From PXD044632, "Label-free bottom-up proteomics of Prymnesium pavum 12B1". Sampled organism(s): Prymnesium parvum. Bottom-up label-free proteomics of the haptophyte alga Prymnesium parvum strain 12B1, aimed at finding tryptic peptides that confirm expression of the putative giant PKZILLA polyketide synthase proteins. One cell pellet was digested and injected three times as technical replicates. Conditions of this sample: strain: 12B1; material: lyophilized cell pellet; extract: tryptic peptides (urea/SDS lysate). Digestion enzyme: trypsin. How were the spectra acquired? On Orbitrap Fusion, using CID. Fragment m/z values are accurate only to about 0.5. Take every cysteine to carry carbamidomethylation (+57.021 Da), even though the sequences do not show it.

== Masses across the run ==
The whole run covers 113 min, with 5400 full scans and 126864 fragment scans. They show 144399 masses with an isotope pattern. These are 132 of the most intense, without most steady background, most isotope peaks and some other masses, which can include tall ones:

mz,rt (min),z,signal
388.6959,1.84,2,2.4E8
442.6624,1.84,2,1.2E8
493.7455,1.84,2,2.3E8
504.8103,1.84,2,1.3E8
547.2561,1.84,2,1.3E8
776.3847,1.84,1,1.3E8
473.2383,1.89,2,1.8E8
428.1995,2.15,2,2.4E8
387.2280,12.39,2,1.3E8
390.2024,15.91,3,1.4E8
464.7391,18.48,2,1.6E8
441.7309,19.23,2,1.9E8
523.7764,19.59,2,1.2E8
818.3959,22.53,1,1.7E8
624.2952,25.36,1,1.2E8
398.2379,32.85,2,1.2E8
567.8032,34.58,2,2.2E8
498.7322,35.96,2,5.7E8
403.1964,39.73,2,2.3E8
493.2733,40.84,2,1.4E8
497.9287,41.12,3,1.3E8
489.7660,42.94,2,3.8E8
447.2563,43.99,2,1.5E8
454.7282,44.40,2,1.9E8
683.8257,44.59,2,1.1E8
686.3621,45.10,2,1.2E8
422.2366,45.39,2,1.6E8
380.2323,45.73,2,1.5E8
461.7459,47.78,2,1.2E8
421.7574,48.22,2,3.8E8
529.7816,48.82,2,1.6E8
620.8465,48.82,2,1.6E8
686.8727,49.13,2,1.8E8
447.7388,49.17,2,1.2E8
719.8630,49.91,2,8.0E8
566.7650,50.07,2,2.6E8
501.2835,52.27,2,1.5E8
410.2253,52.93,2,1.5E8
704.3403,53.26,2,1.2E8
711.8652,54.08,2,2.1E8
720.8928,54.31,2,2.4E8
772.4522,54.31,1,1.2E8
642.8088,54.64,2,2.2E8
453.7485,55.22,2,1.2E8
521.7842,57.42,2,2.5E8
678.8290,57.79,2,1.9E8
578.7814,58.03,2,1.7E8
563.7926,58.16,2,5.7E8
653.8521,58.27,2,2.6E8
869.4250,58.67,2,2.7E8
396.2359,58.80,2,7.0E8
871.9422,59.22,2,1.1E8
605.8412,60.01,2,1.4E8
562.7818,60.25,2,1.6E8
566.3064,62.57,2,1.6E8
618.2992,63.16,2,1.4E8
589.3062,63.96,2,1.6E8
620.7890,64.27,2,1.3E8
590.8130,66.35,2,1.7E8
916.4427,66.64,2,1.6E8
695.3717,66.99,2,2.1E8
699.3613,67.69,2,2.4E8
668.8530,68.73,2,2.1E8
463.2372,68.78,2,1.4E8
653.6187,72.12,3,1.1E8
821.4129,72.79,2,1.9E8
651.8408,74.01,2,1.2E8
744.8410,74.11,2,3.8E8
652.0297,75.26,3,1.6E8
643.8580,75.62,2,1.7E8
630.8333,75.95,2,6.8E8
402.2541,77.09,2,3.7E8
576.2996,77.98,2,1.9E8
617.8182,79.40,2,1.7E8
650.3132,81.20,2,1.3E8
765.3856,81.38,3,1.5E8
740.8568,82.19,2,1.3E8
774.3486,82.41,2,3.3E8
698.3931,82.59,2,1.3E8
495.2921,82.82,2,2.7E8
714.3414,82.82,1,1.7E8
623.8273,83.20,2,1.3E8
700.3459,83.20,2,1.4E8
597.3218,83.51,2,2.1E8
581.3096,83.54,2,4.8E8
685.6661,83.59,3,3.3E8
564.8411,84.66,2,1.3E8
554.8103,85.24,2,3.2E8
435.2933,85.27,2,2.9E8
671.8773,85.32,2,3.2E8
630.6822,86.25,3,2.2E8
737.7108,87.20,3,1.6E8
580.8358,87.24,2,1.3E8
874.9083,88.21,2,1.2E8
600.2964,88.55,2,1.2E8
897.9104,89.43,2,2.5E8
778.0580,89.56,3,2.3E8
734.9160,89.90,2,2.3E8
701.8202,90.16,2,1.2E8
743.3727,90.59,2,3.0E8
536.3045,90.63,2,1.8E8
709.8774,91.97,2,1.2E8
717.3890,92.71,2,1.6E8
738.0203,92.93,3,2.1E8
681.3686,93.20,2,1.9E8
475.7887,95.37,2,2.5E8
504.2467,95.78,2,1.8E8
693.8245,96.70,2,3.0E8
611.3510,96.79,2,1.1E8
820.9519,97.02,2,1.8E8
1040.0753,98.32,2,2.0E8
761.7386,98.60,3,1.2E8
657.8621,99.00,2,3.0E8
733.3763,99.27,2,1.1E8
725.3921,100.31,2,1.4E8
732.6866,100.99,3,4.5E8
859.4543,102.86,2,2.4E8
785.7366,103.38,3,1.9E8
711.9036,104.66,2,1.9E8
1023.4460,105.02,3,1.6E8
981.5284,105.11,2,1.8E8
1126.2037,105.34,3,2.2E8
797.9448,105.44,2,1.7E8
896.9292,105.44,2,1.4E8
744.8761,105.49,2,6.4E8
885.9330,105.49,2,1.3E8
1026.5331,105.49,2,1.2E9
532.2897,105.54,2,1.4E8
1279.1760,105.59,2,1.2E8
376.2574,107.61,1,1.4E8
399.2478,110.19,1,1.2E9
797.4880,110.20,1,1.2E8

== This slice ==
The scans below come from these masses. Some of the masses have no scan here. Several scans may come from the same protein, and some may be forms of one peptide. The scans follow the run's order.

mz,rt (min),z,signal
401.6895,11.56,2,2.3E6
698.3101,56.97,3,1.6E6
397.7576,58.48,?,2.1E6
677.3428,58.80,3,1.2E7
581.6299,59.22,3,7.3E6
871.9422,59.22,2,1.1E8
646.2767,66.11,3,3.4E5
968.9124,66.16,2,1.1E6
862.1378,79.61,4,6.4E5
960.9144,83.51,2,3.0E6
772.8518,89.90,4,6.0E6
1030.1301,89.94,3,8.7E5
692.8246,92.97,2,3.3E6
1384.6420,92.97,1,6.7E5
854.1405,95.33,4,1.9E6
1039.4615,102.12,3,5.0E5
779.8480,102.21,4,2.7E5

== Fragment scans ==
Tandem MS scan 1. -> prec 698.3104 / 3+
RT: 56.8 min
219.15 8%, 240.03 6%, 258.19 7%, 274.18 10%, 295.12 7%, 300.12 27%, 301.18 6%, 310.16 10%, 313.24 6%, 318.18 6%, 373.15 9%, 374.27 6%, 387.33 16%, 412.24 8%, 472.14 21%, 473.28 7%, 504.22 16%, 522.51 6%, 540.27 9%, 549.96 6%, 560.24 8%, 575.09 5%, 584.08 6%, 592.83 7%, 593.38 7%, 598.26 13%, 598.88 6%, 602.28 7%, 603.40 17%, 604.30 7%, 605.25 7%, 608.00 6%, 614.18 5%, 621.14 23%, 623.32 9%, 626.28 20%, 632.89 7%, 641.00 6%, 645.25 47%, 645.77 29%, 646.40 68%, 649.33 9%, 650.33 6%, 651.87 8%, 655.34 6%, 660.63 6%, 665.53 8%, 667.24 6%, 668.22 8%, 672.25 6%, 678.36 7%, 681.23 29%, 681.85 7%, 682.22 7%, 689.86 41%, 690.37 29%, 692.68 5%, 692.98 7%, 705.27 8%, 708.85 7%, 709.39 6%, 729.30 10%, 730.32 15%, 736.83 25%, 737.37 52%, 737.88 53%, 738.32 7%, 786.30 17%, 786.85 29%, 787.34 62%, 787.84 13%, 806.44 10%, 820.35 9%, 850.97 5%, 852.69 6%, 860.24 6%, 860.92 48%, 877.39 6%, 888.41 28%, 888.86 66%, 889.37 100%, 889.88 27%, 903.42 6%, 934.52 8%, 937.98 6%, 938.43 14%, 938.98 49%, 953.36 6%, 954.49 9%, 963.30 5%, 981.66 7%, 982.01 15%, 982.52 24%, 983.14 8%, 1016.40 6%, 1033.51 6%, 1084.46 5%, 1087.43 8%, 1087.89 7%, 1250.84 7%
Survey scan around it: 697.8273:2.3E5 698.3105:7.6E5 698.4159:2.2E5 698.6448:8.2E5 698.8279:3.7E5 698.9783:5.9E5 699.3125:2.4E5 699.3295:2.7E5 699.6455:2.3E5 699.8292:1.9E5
Fragment annotation: 806.44: y6+ | 953.36: y7+ | 608.00: y9++ | 736.83: y12++ | 786.85: y13++ | 888.86: y15++ | 937.98: y16++ | 981.66: y17++ | 219.15: b2+ | 318.18: b3+ | 621.14: b6+ | 300.12: b3-H2O+ | 504.22: b5-H2O+ | 603.40: b6-H2O+ | 604.30: b6-H2O+ M+1
What it could be:
* MSVGFVGNSTCM(+15.99)QEVM(+15.99)KR, 0.90
Source protein: a variant or close relative of Tubulin beta chain (AB1Y20_011413, A0AB34ILT0)

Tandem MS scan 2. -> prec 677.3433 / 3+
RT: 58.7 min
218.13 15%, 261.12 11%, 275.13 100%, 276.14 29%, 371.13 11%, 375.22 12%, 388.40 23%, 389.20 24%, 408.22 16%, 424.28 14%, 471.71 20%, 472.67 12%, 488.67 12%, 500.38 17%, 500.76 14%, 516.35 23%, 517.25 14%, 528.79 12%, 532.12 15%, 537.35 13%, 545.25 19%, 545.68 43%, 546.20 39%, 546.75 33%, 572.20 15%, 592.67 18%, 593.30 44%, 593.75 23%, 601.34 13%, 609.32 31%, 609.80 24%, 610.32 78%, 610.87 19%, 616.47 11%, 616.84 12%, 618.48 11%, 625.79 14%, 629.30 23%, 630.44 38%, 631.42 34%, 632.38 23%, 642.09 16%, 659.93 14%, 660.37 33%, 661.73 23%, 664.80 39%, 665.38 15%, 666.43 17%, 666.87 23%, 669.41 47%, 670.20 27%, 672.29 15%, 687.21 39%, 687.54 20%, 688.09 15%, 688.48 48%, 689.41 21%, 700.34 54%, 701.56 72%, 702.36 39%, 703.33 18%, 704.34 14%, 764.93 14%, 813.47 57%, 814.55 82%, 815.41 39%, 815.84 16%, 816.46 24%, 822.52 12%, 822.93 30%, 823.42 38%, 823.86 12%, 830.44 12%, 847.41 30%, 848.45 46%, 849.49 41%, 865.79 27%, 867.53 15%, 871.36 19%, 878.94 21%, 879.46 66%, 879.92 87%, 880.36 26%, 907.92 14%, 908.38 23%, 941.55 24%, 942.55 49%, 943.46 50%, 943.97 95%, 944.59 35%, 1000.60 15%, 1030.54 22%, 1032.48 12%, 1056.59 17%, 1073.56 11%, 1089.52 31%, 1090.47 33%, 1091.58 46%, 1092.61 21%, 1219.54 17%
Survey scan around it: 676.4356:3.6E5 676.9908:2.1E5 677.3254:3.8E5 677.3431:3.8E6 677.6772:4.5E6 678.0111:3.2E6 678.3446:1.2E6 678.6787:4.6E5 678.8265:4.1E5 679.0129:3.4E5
Fragment annotation: 218.13: y2+ | 275.13: y3+ | 516.35: y5+ | 630.44: y6+ | 687.21: y7+ | 847.41: y8+ | 424.28: y8++ | 488.67: y9++ | 1032.48: y10+ | 1089.52: y11+ | 545.68: y11++ | 609.32: y12++ | 701.56: y14++ | 629.30: b5+ | 700.34: b6+ | 813.47: b7+ | 941.55: b8+ | 672.29: b12++ | 942.55: b18++ | 389.20: a3+
What it could be:
* MREIVAIQGGQCGNQIGAK, 0.99
Source protein: Tubulin beta chain (AB1Y20_011413, A0AB34ILT0)

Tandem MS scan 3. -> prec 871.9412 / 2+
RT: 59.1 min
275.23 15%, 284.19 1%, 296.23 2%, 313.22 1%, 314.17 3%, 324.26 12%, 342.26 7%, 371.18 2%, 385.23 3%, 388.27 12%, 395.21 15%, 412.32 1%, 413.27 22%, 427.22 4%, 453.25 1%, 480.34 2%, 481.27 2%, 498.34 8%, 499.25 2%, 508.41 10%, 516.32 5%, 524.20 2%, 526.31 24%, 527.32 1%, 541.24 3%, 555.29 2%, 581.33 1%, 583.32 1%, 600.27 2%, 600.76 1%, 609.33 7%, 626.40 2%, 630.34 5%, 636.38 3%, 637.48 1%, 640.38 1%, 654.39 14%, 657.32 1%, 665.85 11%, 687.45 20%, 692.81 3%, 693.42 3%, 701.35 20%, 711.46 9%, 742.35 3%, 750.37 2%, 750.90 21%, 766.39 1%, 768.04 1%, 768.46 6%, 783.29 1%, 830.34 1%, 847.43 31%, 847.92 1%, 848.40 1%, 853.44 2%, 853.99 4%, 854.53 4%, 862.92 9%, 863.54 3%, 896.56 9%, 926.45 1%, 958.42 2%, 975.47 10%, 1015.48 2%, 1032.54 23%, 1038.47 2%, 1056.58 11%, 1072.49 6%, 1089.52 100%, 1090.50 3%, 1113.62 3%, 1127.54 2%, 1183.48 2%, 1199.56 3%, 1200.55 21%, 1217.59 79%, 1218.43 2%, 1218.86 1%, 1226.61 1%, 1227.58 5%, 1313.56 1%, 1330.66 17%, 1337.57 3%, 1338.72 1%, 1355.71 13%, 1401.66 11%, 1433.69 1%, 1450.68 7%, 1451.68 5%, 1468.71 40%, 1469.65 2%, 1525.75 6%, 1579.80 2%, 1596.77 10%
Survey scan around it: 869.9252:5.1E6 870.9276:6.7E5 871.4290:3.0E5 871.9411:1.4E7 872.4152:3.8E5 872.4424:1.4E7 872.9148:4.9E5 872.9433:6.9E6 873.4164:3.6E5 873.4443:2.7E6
Against scan 2, the neutral mass is about 287.14 Da lighter. Recurring here: scan 2's y5+, y6+, y7+, y8+, y10+, y11+, y12++ and y14++. Moved by the same mass: that scan's b5+ to 342.26 (b3+ here), b6+ to 413.27 (b4+ here), b7+ to 526.31 (b5+ here), b8+ to 654.39 (b6+ here).
Fragment annotation: 275.23: y3+ | 388.27: y4+ | 516.32: y5+ | 630.34: y6+ | 687.45: y7+ | 847.43: y8+ | 975.47: y9+ | 1032.54: y10+ | 1089.52: y11+ | 1217.59: y12+ | 609.33: y12++ | 1330.66: y13+ | 665.85: y13++ | 1401.66: y14+ | 701.35: y14++ | 750.90: y15++ | 342.26: b3+ | 413.27: b4+ | 526.31: b5+ | 654.39: b6+ | 711.46: b7+ | 768.46: b8+ | 896.56: b9+ | 1056.58: b10+ | 1113.62: b11+ | 1227.58: b12+ | 1355.71: b13+ | 1468.71: b14+ | 1525.75: b15+ | 1596.77: b16+ | 958.42: y9-NH3+ | 1072.49: y11-NH3+ | 1200.55: y12-NH3+ | 324.26: b3-H2O+ | 395.21: b4-H2O+ | 508.41: b5-H2O+ | 636.38: b6-H2O+ | 693.42: b7-H2O+ | 1337.57: b13-H2O+ | 1450.68: b14-H2O+ | 314.17: a3+ | 385.23: a4+ | 862.92: parent-H2O++ | 527.32: b5+ M+1 | 1090.50: y11+ M+1 | 1218.43: y12+ M+1 | 1469.65: b14+ M+1
What it could be:
* EIVAIQGGQCGNQIGAK, 0.99
Source protein: Tubulin beta chain (AB1Y20_011413, A0AB34ILT0)

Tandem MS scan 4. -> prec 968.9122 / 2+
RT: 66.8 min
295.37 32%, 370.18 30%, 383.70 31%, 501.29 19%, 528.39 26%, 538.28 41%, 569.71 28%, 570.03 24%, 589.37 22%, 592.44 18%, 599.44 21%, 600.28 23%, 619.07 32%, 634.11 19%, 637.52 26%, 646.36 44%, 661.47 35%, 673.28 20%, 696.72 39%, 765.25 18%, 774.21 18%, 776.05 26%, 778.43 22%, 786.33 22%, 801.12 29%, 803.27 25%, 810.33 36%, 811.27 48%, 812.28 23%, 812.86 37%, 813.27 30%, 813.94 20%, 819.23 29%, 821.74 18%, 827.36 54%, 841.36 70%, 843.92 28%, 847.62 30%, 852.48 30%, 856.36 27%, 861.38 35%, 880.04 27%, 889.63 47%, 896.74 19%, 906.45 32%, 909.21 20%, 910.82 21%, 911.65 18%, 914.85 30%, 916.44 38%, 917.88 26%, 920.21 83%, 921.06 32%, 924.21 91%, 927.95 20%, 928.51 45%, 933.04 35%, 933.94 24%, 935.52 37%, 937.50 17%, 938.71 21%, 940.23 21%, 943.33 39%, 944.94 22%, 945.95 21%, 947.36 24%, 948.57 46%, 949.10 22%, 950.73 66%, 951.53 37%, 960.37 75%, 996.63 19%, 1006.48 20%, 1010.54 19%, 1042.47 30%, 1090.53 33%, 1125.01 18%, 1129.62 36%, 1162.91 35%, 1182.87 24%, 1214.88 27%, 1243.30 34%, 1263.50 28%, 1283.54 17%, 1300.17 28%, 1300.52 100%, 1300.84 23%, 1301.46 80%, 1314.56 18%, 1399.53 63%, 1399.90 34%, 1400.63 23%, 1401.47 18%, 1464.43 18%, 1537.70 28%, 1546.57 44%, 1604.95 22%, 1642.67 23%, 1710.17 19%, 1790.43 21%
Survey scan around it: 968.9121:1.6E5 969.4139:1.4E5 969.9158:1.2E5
Fragment annotation: 634.11: y5+ | 1042.47: y8+ | 1129.62: y9+ | 1243.30: y10+ | 1300.52: y11+ | 1399.53: y12+ | 1546.57: y13+ | 538.28: b5+ | 637.52: b6+ | 996.63: b10+ | 1283.54: y11-NH3+ | 1642.67: b15-NH3+
What it could be:
* M(+15.99)SVGFVGNSTCM(+15.99)QEVMK, 0.95
Source protein: a variant or close relative of Tubulin beta chain (AB1Y20_011413, A0AB34ILT0)

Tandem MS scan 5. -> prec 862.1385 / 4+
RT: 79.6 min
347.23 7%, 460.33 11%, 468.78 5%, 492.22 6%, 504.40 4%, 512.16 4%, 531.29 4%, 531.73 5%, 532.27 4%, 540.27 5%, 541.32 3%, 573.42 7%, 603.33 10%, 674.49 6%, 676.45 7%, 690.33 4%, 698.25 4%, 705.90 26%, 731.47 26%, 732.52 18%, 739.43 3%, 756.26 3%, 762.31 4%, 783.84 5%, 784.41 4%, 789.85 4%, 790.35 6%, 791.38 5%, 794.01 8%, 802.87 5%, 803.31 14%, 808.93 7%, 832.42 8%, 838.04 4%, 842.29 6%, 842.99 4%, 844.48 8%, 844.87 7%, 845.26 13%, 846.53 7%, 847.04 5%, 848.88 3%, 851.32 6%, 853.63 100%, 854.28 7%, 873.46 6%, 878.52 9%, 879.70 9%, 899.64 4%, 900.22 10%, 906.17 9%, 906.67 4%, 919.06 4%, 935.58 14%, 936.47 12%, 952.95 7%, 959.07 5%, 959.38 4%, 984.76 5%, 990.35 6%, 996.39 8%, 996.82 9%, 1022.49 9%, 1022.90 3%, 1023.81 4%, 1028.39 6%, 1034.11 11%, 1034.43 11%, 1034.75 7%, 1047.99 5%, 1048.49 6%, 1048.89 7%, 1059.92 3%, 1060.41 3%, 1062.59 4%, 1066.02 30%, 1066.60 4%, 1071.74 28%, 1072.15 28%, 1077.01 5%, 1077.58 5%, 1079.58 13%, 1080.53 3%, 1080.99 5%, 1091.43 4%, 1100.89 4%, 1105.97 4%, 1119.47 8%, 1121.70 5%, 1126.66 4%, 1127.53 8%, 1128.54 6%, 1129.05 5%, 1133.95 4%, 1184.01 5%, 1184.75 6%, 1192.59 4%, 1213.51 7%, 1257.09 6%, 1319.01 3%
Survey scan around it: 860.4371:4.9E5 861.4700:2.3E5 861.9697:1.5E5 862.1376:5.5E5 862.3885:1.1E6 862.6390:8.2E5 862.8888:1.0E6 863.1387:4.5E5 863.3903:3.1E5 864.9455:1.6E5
Fragment annotation: 347.23: y3+ | 460.33: y4+ | 573.42: y5+ | 674.49: y6+ | 731.47: y7+ | 878.52: y8+ | 935.58: y9+ | 1022.49: y10+ | 1079.58: y11+ | 845.26: y18++ | 996.82: y29+++ | 790.35: b7+ | 1047.99: b18++ | 1071.74: b31+++ | 1062.59: y11-NH3+ | 1034.11: b30+++ or y30-H2O+++ | 1080.53: y11+ M+1
What it could be:
* KEAEGCDCLQGFNM(+15.99)THSLGGGTGSGM(+15.99)GTLLISK, 0.99
Source protein: Tubulin beta chain (AB1Y20_011413, A0AB34ILT0)

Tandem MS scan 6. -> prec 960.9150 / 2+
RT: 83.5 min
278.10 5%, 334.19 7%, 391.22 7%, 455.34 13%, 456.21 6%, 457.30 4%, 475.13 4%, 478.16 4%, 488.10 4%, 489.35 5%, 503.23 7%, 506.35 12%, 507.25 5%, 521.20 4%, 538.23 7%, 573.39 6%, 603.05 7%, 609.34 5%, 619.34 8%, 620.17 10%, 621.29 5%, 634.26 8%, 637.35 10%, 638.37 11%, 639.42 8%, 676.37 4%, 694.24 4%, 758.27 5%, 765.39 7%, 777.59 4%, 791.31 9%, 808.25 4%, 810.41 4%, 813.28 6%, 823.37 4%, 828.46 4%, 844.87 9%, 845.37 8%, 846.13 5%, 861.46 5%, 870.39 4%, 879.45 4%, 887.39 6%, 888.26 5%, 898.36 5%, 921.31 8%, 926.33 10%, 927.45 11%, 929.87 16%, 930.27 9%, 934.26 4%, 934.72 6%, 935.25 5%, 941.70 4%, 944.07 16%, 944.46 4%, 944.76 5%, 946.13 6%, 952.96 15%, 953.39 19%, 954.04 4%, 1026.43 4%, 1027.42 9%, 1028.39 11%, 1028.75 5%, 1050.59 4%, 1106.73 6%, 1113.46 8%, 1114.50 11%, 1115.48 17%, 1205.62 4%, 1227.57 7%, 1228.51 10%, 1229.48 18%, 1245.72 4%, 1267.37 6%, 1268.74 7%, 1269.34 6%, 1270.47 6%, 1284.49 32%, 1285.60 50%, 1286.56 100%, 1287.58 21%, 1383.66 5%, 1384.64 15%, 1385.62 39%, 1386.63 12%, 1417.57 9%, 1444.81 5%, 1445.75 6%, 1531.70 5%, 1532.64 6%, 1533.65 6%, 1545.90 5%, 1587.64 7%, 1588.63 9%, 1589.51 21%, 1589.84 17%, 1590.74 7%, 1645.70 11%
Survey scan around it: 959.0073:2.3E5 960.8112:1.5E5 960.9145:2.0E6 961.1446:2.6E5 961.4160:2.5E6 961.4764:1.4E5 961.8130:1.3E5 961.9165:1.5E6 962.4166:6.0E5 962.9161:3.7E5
Against scan 4, this peptide measures about 15.99 Da lighter. The peaks in common include that scan's b5+, b6+ and y5+. Shifted by that mass: that scan's y8+ to 1026.43, y9+ to 1113.46, y10+ to 1227.57, y11+ to 1284.49, y12+ to 1383.66.
Fragment annotation: 278.10: y2+ | 506.35: y4+ | 634.26: y5+ | 765.39: y6+ | 1026.43: y8+ | 1113.46: y9+ | 1227.57: y10+ | 1284.49: y11+ | 1383.66: y12+ | 1587.64: y14+ | 334.19: b3+ | 391.22: b4+ | 538.23: b5+ | 637.35: b6+ | 694.24: b7+ | 489.35: y4-NH3+ | 619.34: b6-H2O+ | 676.37: b7-H2O+ | 791.31: b8-NH3+ | 1270.47: b12-NH3+ | 609.34: a6+ | 507.25: y4+ M+1
What it could be:
* M(+15.99)SVGFVGNSTCMQEVMK, 0.99
Source protein: a variant or close relative of Tubulin beta chain (AB1Y20_011413, A0AB34ILT0)

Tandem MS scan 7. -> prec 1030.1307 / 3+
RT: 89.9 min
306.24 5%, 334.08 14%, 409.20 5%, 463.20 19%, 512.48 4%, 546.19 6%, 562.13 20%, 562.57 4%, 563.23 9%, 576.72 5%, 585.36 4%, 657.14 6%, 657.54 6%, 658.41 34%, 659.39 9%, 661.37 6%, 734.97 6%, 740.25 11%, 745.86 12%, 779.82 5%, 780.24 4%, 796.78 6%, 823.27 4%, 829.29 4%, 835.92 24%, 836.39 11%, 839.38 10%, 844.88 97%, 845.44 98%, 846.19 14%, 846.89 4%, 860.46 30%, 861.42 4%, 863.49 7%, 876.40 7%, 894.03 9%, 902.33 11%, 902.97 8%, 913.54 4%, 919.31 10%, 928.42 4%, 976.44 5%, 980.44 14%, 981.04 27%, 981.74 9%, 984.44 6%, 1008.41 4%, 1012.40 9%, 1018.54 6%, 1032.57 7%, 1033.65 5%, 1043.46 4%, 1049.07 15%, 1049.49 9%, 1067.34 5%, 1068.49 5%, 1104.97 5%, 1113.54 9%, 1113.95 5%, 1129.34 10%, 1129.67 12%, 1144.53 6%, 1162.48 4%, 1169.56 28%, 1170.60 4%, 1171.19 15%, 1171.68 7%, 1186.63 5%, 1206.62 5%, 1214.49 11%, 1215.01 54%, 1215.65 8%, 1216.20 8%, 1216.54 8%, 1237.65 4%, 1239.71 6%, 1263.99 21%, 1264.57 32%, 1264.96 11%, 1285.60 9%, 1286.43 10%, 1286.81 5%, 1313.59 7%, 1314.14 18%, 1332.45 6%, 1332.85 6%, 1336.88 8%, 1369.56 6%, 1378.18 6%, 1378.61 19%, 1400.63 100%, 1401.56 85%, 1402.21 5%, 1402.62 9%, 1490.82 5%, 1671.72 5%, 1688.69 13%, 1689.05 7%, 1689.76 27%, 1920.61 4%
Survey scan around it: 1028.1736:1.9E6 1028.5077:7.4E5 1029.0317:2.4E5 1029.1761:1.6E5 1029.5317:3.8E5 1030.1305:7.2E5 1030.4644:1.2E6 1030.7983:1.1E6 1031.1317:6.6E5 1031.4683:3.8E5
Fragment annotation: 658.41: y5+ | 860.46: y7+ | 1032.57: y9+ | 1169.56: y10+ | 585.36: y10++ | 1490.82: y13+ | 745.86: y13++ | 1688.69: y15+ | 844.88: y15++ | 902.33: y16++ | 980.44: y18++ | 1049.07: y19++ | 1113.54: y20++ | 1171.19: y21++ | 1215.01: y22++ | 1264.57: y23++ | 1313.59: y24++ | 1378.61: y25++ | 919.31: y25+++ | 334.08: b2+ | 463.20: b3+ | 562.13: b4+ | 661.37: b5+ | 863.49: b7+ | 1186.63: b10+ | 1285.60: b11+ | 1400.63: b12+ | 1671.72: y15-NH3+ | 835.92: y15-H2O++ | 740.25: b13-H2O++ | 306.24: a2+ | 659.39: y5+ M+1 | 861.42: y7+ M+1 | 1033.65: y9+ M+1 | 1170.60: y10+ M+1 | 1401.56: b12+ M+1
What it could be:
* FWEVVSDEHGVDPTGTYHGDSDLQLER, 0.99
Source protein: Tubulin beta chain (AB1Y20_011413, A0AB34ILT0)

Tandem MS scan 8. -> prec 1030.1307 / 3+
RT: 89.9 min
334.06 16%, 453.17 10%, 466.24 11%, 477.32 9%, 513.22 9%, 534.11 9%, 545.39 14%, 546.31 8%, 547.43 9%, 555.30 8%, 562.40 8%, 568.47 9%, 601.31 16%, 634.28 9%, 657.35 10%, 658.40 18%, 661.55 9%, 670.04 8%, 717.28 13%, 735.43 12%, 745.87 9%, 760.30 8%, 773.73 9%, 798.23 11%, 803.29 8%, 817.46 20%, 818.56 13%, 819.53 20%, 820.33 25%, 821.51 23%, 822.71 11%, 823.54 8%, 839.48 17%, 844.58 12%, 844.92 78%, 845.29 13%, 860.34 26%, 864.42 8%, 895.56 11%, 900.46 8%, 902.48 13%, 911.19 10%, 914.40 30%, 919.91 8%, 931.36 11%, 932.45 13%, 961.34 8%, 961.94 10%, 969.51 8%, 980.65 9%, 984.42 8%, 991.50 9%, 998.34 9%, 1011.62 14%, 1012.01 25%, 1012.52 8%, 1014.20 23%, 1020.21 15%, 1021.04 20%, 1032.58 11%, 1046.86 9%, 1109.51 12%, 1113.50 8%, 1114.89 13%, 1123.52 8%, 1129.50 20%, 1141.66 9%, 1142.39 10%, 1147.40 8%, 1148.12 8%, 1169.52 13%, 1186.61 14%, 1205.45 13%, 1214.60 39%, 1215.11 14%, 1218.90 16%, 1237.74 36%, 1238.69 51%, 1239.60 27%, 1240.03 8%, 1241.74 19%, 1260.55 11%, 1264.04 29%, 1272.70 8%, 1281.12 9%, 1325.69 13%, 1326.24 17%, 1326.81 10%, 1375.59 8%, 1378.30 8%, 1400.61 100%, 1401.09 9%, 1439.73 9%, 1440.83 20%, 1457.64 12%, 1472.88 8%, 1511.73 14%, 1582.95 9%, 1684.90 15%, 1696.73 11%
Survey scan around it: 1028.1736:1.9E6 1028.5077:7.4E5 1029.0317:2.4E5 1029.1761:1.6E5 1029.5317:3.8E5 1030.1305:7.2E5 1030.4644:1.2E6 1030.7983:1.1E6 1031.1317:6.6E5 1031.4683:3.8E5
Same precursor as scan 7 and at about the same time. Recurring here: that scan's y10+, y13++, y15++, y16++, y18++, y20++, y22++ and y25++.
Fragment annotation: 545.39: y4+ | 658.40: y5+ | 860.34: y7+ | 1032.58: y9+ | 1169.52: y10+ | 745.87: y13++ | 844.92: y15++ | 902.48: y16++ | 980.65: y18++ | 1113.50: y20++ | 1214.60: y22++ | 1378.30: y25++ | 334.06: b2+ | 562.40: b4+ | 1129.50: b9+ | 1186.61: b10+ | 1400.61: b12+ | 1114.89: b20++ | 1272.70: b23++ | 1457.64: b26++ | 819.53: b15-H2O++
What it could be:
* FWEVVSDEHGVDPTGTYHGDSDLQLER, 0.99
Source protein: Tubulin beta chain (AB1Y20_011413, A0AB34ILT0)

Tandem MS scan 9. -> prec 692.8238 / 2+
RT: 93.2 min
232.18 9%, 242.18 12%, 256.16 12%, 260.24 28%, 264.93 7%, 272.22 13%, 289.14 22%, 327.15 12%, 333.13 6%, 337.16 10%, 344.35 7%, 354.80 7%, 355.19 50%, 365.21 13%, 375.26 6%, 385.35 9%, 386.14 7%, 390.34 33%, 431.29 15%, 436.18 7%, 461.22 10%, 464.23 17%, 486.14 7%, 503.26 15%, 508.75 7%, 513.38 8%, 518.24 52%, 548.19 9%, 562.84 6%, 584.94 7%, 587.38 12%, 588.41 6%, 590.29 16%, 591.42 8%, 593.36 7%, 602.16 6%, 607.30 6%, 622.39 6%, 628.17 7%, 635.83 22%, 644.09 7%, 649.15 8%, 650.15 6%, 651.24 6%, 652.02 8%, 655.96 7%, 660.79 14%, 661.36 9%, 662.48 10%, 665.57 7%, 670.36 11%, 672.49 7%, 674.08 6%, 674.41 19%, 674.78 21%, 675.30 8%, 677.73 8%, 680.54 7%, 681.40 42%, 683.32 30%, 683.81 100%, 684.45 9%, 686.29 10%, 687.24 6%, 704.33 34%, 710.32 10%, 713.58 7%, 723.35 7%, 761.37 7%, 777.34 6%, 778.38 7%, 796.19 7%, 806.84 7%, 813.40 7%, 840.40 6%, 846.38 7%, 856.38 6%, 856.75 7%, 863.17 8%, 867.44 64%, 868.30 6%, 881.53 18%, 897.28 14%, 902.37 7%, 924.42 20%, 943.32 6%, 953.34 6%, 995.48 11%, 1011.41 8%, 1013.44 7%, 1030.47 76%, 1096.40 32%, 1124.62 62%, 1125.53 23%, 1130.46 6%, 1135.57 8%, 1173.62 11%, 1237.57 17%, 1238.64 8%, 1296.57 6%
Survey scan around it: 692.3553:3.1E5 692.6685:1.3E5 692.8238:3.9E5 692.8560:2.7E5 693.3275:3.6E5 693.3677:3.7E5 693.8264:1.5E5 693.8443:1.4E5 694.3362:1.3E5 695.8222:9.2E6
Fragment annotation: 232.18: y2+ | 289.14: y3+ | 390.34: y4+ | 461.22: y5+ | 590.29: y6+ | 704.33: y7+ | 867.44: y8+ | 1030.47: y9+ | 622.39: y11++ | 256.16: b2+ | 355.19: b3+ | 518.24: b4+ | 681.40: b5+ | 924.42: b7+ | 995.48: b8+ | 1096.40: b9+ | 272.22: y3-NH3+ | 686.29: y7-H2O+ | 1013.44: y9-NH3+ | 337.16: b3-H2O+ | 777.34: b6-H2O+ | 778.38: b6-NH3+ | 1135.57: b10-H2O+ | 327.15: a3+ | 683.81: parent-H2O++ | 591.42: y6+ M+1 | 868.30: y8+ M+1
What it could be:
* (+27.99)-INVYYNEATGGR, 0.90
Source protein: Tubulin beta chain (AB1Y20_011413, A0AB34ILT0)

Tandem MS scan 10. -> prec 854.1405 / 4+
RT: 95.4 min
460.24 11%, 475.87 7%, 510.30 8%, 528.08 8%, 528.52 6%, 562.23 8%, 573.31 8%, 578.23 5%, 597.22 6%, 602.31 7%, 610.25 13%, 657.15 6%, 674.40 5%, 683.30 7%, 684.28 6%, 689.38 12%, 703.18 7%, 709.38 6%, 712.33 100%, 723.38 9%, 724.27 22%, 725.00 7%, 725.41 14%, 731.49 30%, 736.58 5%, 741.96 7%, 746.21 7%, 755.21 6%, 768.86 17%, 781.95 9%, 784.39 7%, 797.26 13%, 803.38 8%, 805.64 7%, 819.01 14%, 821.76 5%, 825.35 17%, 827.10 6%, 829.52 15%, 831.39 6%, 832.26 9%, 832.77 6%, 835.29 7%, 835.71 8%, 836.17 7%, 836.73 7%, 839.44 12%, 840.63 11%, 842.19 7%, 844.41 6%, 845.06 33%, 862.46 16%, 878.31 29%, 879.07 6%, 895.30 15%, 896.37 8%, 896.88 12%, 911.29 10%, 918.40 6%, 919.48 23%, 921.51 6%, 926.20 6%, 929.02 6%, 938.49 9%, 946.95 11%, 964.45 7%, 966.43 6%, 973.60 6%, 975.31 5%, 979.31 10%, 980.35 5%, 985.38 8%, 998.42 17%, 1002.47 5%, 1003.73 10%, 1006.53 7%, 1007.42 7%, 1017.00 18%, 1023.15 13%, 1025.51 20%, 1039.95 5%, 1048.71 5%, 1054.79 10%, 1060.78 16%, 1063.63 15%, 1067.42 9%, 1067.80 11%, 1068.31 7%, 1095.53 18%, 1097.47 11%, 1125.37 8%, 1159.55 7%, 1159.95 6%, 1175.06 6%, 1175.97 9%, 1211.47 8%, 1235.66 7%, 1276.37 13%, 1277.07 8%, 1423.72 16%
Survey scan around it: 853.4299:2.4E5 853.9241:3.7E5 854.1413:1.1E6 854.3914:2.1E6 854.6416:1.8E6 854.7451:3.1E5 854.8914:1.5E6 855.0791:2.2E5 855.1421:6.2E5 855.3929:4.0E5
Compared with scan 5, the neutral mass is about 31.99 Da lighter. Shared peaks include that scan's y4+, y5+, y6+ and y7+.
Fragment annotation: 460.24: y4+ | 573.31: y5+ | 674.40: y6+ | 731.49: y7+ | 862.46: y8+ | 919.48: y9+ | 1006.53: y10+ | 1063.63: y11+ | 725.00: y16++ | 768.86: y17++ | 1039.95: b18++ | 1125.37: b21++ | 895.30: b26+++ | 1175.97: b22++ or y24++
What it could be:
* KEAEGCDCLQGFNMTHSLGGGTGSGMGTLLISK, 0.99
Source protein: Tubulin beta chain (AB1Y20_011413, A0AB34ILT0)

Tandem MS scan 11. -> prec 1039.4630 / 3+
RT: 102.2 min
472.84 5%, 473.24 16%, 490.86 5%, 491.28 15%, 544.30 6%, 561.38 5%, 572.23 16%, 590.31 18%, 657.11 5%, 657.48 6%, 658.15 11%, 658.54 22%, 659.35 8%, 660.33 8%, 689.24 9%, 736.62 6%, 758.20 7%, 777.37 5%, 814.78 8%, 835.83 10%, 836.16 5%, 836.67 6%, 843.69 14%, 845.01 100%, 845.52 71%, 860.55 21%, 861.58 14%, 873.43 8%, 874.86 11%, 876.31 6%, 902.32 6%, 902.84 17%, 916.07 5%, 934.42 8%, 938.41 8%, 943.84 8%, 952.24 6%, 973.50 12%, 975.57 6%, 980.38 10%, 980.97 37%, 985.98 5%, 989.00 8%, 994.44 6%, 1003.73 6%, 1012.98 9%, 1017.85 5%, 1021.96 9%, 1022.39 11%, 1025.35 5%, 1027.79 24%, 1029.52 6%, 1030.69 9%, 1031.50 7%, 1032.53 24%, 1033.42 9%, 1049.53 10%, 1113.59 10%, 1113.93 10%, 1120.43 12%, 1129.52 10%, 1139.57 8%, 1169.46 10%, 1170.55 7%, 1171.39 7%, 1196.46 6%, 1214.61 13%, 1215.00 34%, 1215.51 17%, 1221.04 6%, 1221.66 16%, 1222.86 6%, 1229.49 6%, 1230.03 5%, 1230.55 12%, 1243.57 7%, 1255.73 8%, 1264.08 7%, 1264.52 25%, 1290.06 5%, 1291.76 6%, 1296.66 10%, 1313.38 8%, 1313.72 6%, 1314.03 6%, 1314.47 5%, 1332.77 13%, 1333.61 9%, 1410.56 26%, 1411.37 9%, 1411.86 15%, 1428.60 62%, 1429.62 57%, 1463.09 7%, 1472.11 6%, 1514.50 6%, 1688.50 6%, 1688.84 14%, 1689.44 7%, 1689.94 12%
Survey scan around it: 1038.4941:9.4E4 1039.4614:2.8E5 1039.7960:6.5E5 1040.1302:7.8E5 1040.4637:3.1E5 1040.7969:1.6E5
Relative to scan 7, the neutral mass is about 28.00 Da heavier. Shared peaks include that scan's y5+, y7+, y9+, y15+, y15++, y20++, y22++ and y23++. Moved by the same mass: scan 7's b3+ to 491.28, b4+ to 590.31, b12+ to 1428.60.
Fragment annotation: 658.54: y5+ | 860.55: y7+ | 975.57: y8+ | 1032.53: y9+ | 1332.77: y11+ | 1688.84: y15+ | 845.01: y15++ | 902.84: y16++ | 952.24: y17++ | 1113.59: y20++ | 1215.00: y22++ | 1264.52: y23++ | 491.28: b3+ | 590.31: b4+ | 657.48: b11++ | 1428.60: b12+ | 1230.03: b22++ | 473.24: b3-H2O+ | 873.43: b7-H2O+ | 1139.57: b9-H2O+ | 659.35: y5+ M+1 | 861.58: y7+ M+1 | 1033.42: y9+ M+1 | 1333.61: y11+ M+1 | 1429.62: b12+ M+1
What it could be:
* (+27.99)-FWEVVSDEHGVDPTGTYHGDSDLQLER, 0.85
Source protein: Tubulin beta chain (AB1Y20_011413, A0AB34ILT0)

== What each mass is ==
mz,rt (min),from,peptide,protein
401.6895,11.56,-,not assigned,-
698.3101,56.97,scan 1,MSVGFVGNSTCM(+15.99)QEVM(+15.99)KR,a variant or close relative of Tubulin beta chain (A0AB34ILT0)
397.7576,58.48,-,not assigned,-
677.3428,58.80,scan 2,MREIVAIQGGQCGNQIGAK,Tubulin beta chain (A0AB34ILT0)
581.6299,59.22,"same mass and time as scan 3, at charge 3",EIVAIQGGQCGNQIGAK,Tubulin beta chain (A0AB34ILT0)
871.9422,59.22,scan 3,EIVAIQGGQCGNQIGAK,Tubulin beta chain (A0AB34ILT0)
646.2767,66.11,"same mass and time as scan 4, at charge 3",M(+15.99)SVGFVGNSTCM(+15.99)QEVMK,a variant or close relative of Tubulin beta chain (A0AB34ILT0)
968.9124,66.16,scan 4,M(+15.99)SVGFVGNSTCM(+15.99)QEVMK,a variant or close relative of Tubulin beta chain (A0AB34ILT0)
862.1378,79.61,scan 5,KEAEGCDCLQGFNM(+15.99)THSLGGGTGSGM(+15.99)GTLLISK,Tubulin beta chain (A0AB34ILT0)
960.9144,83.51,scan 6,M(+15.99)SVGFVGNSTCMQEVMK,a variant or close relative of Tubulin beta chain (A0AB34ILT0)
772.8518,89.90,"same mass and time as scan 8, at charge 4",FWEVVSDEHGVDPTGTYHGDSDLQLER,Tubulin beta chain (A0AB34ILT0)
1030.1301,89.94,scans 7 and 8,FWEVVSDEHGVDPTGTYHGDSDLQLER,Tubulin beta chain (A0AB34ILT0)
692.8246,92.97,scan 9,(+27.99)-INVYYNEATGGR,Tubulin beta chain (A0AB34ILT0)
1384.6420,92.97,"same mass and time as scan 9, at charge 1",(+27.99)-INVYYNEATGGR,Tubulin beta chain (A0AB34ILT0)
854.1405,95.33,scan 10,KEAEGCDCLQGFNMTHSLGGGTGSGMGTLLISK,Tubulin beta chain (A0AB34ILT0)
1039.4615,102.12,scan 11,(+27.99)-FWEVVSDEHGVDPTGTYHGDSDLQLER,Tubulin beta chain (A0AB34ILT0)
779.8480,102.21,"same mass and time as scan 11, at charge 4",(+27.99)-FWEVVSDEHGVDPTGTYHGDSDLQLER,Tubulin beta chain (A0AB34ILT0)

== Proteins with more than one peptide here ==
- Scans 1, 2, 3, 4, 5, 6, 7, 8, 9, 10 and 11: 7 peptides of Tubulin beta chain (AB1Y20_011413, A0AB34ILT0) or of its close relatives.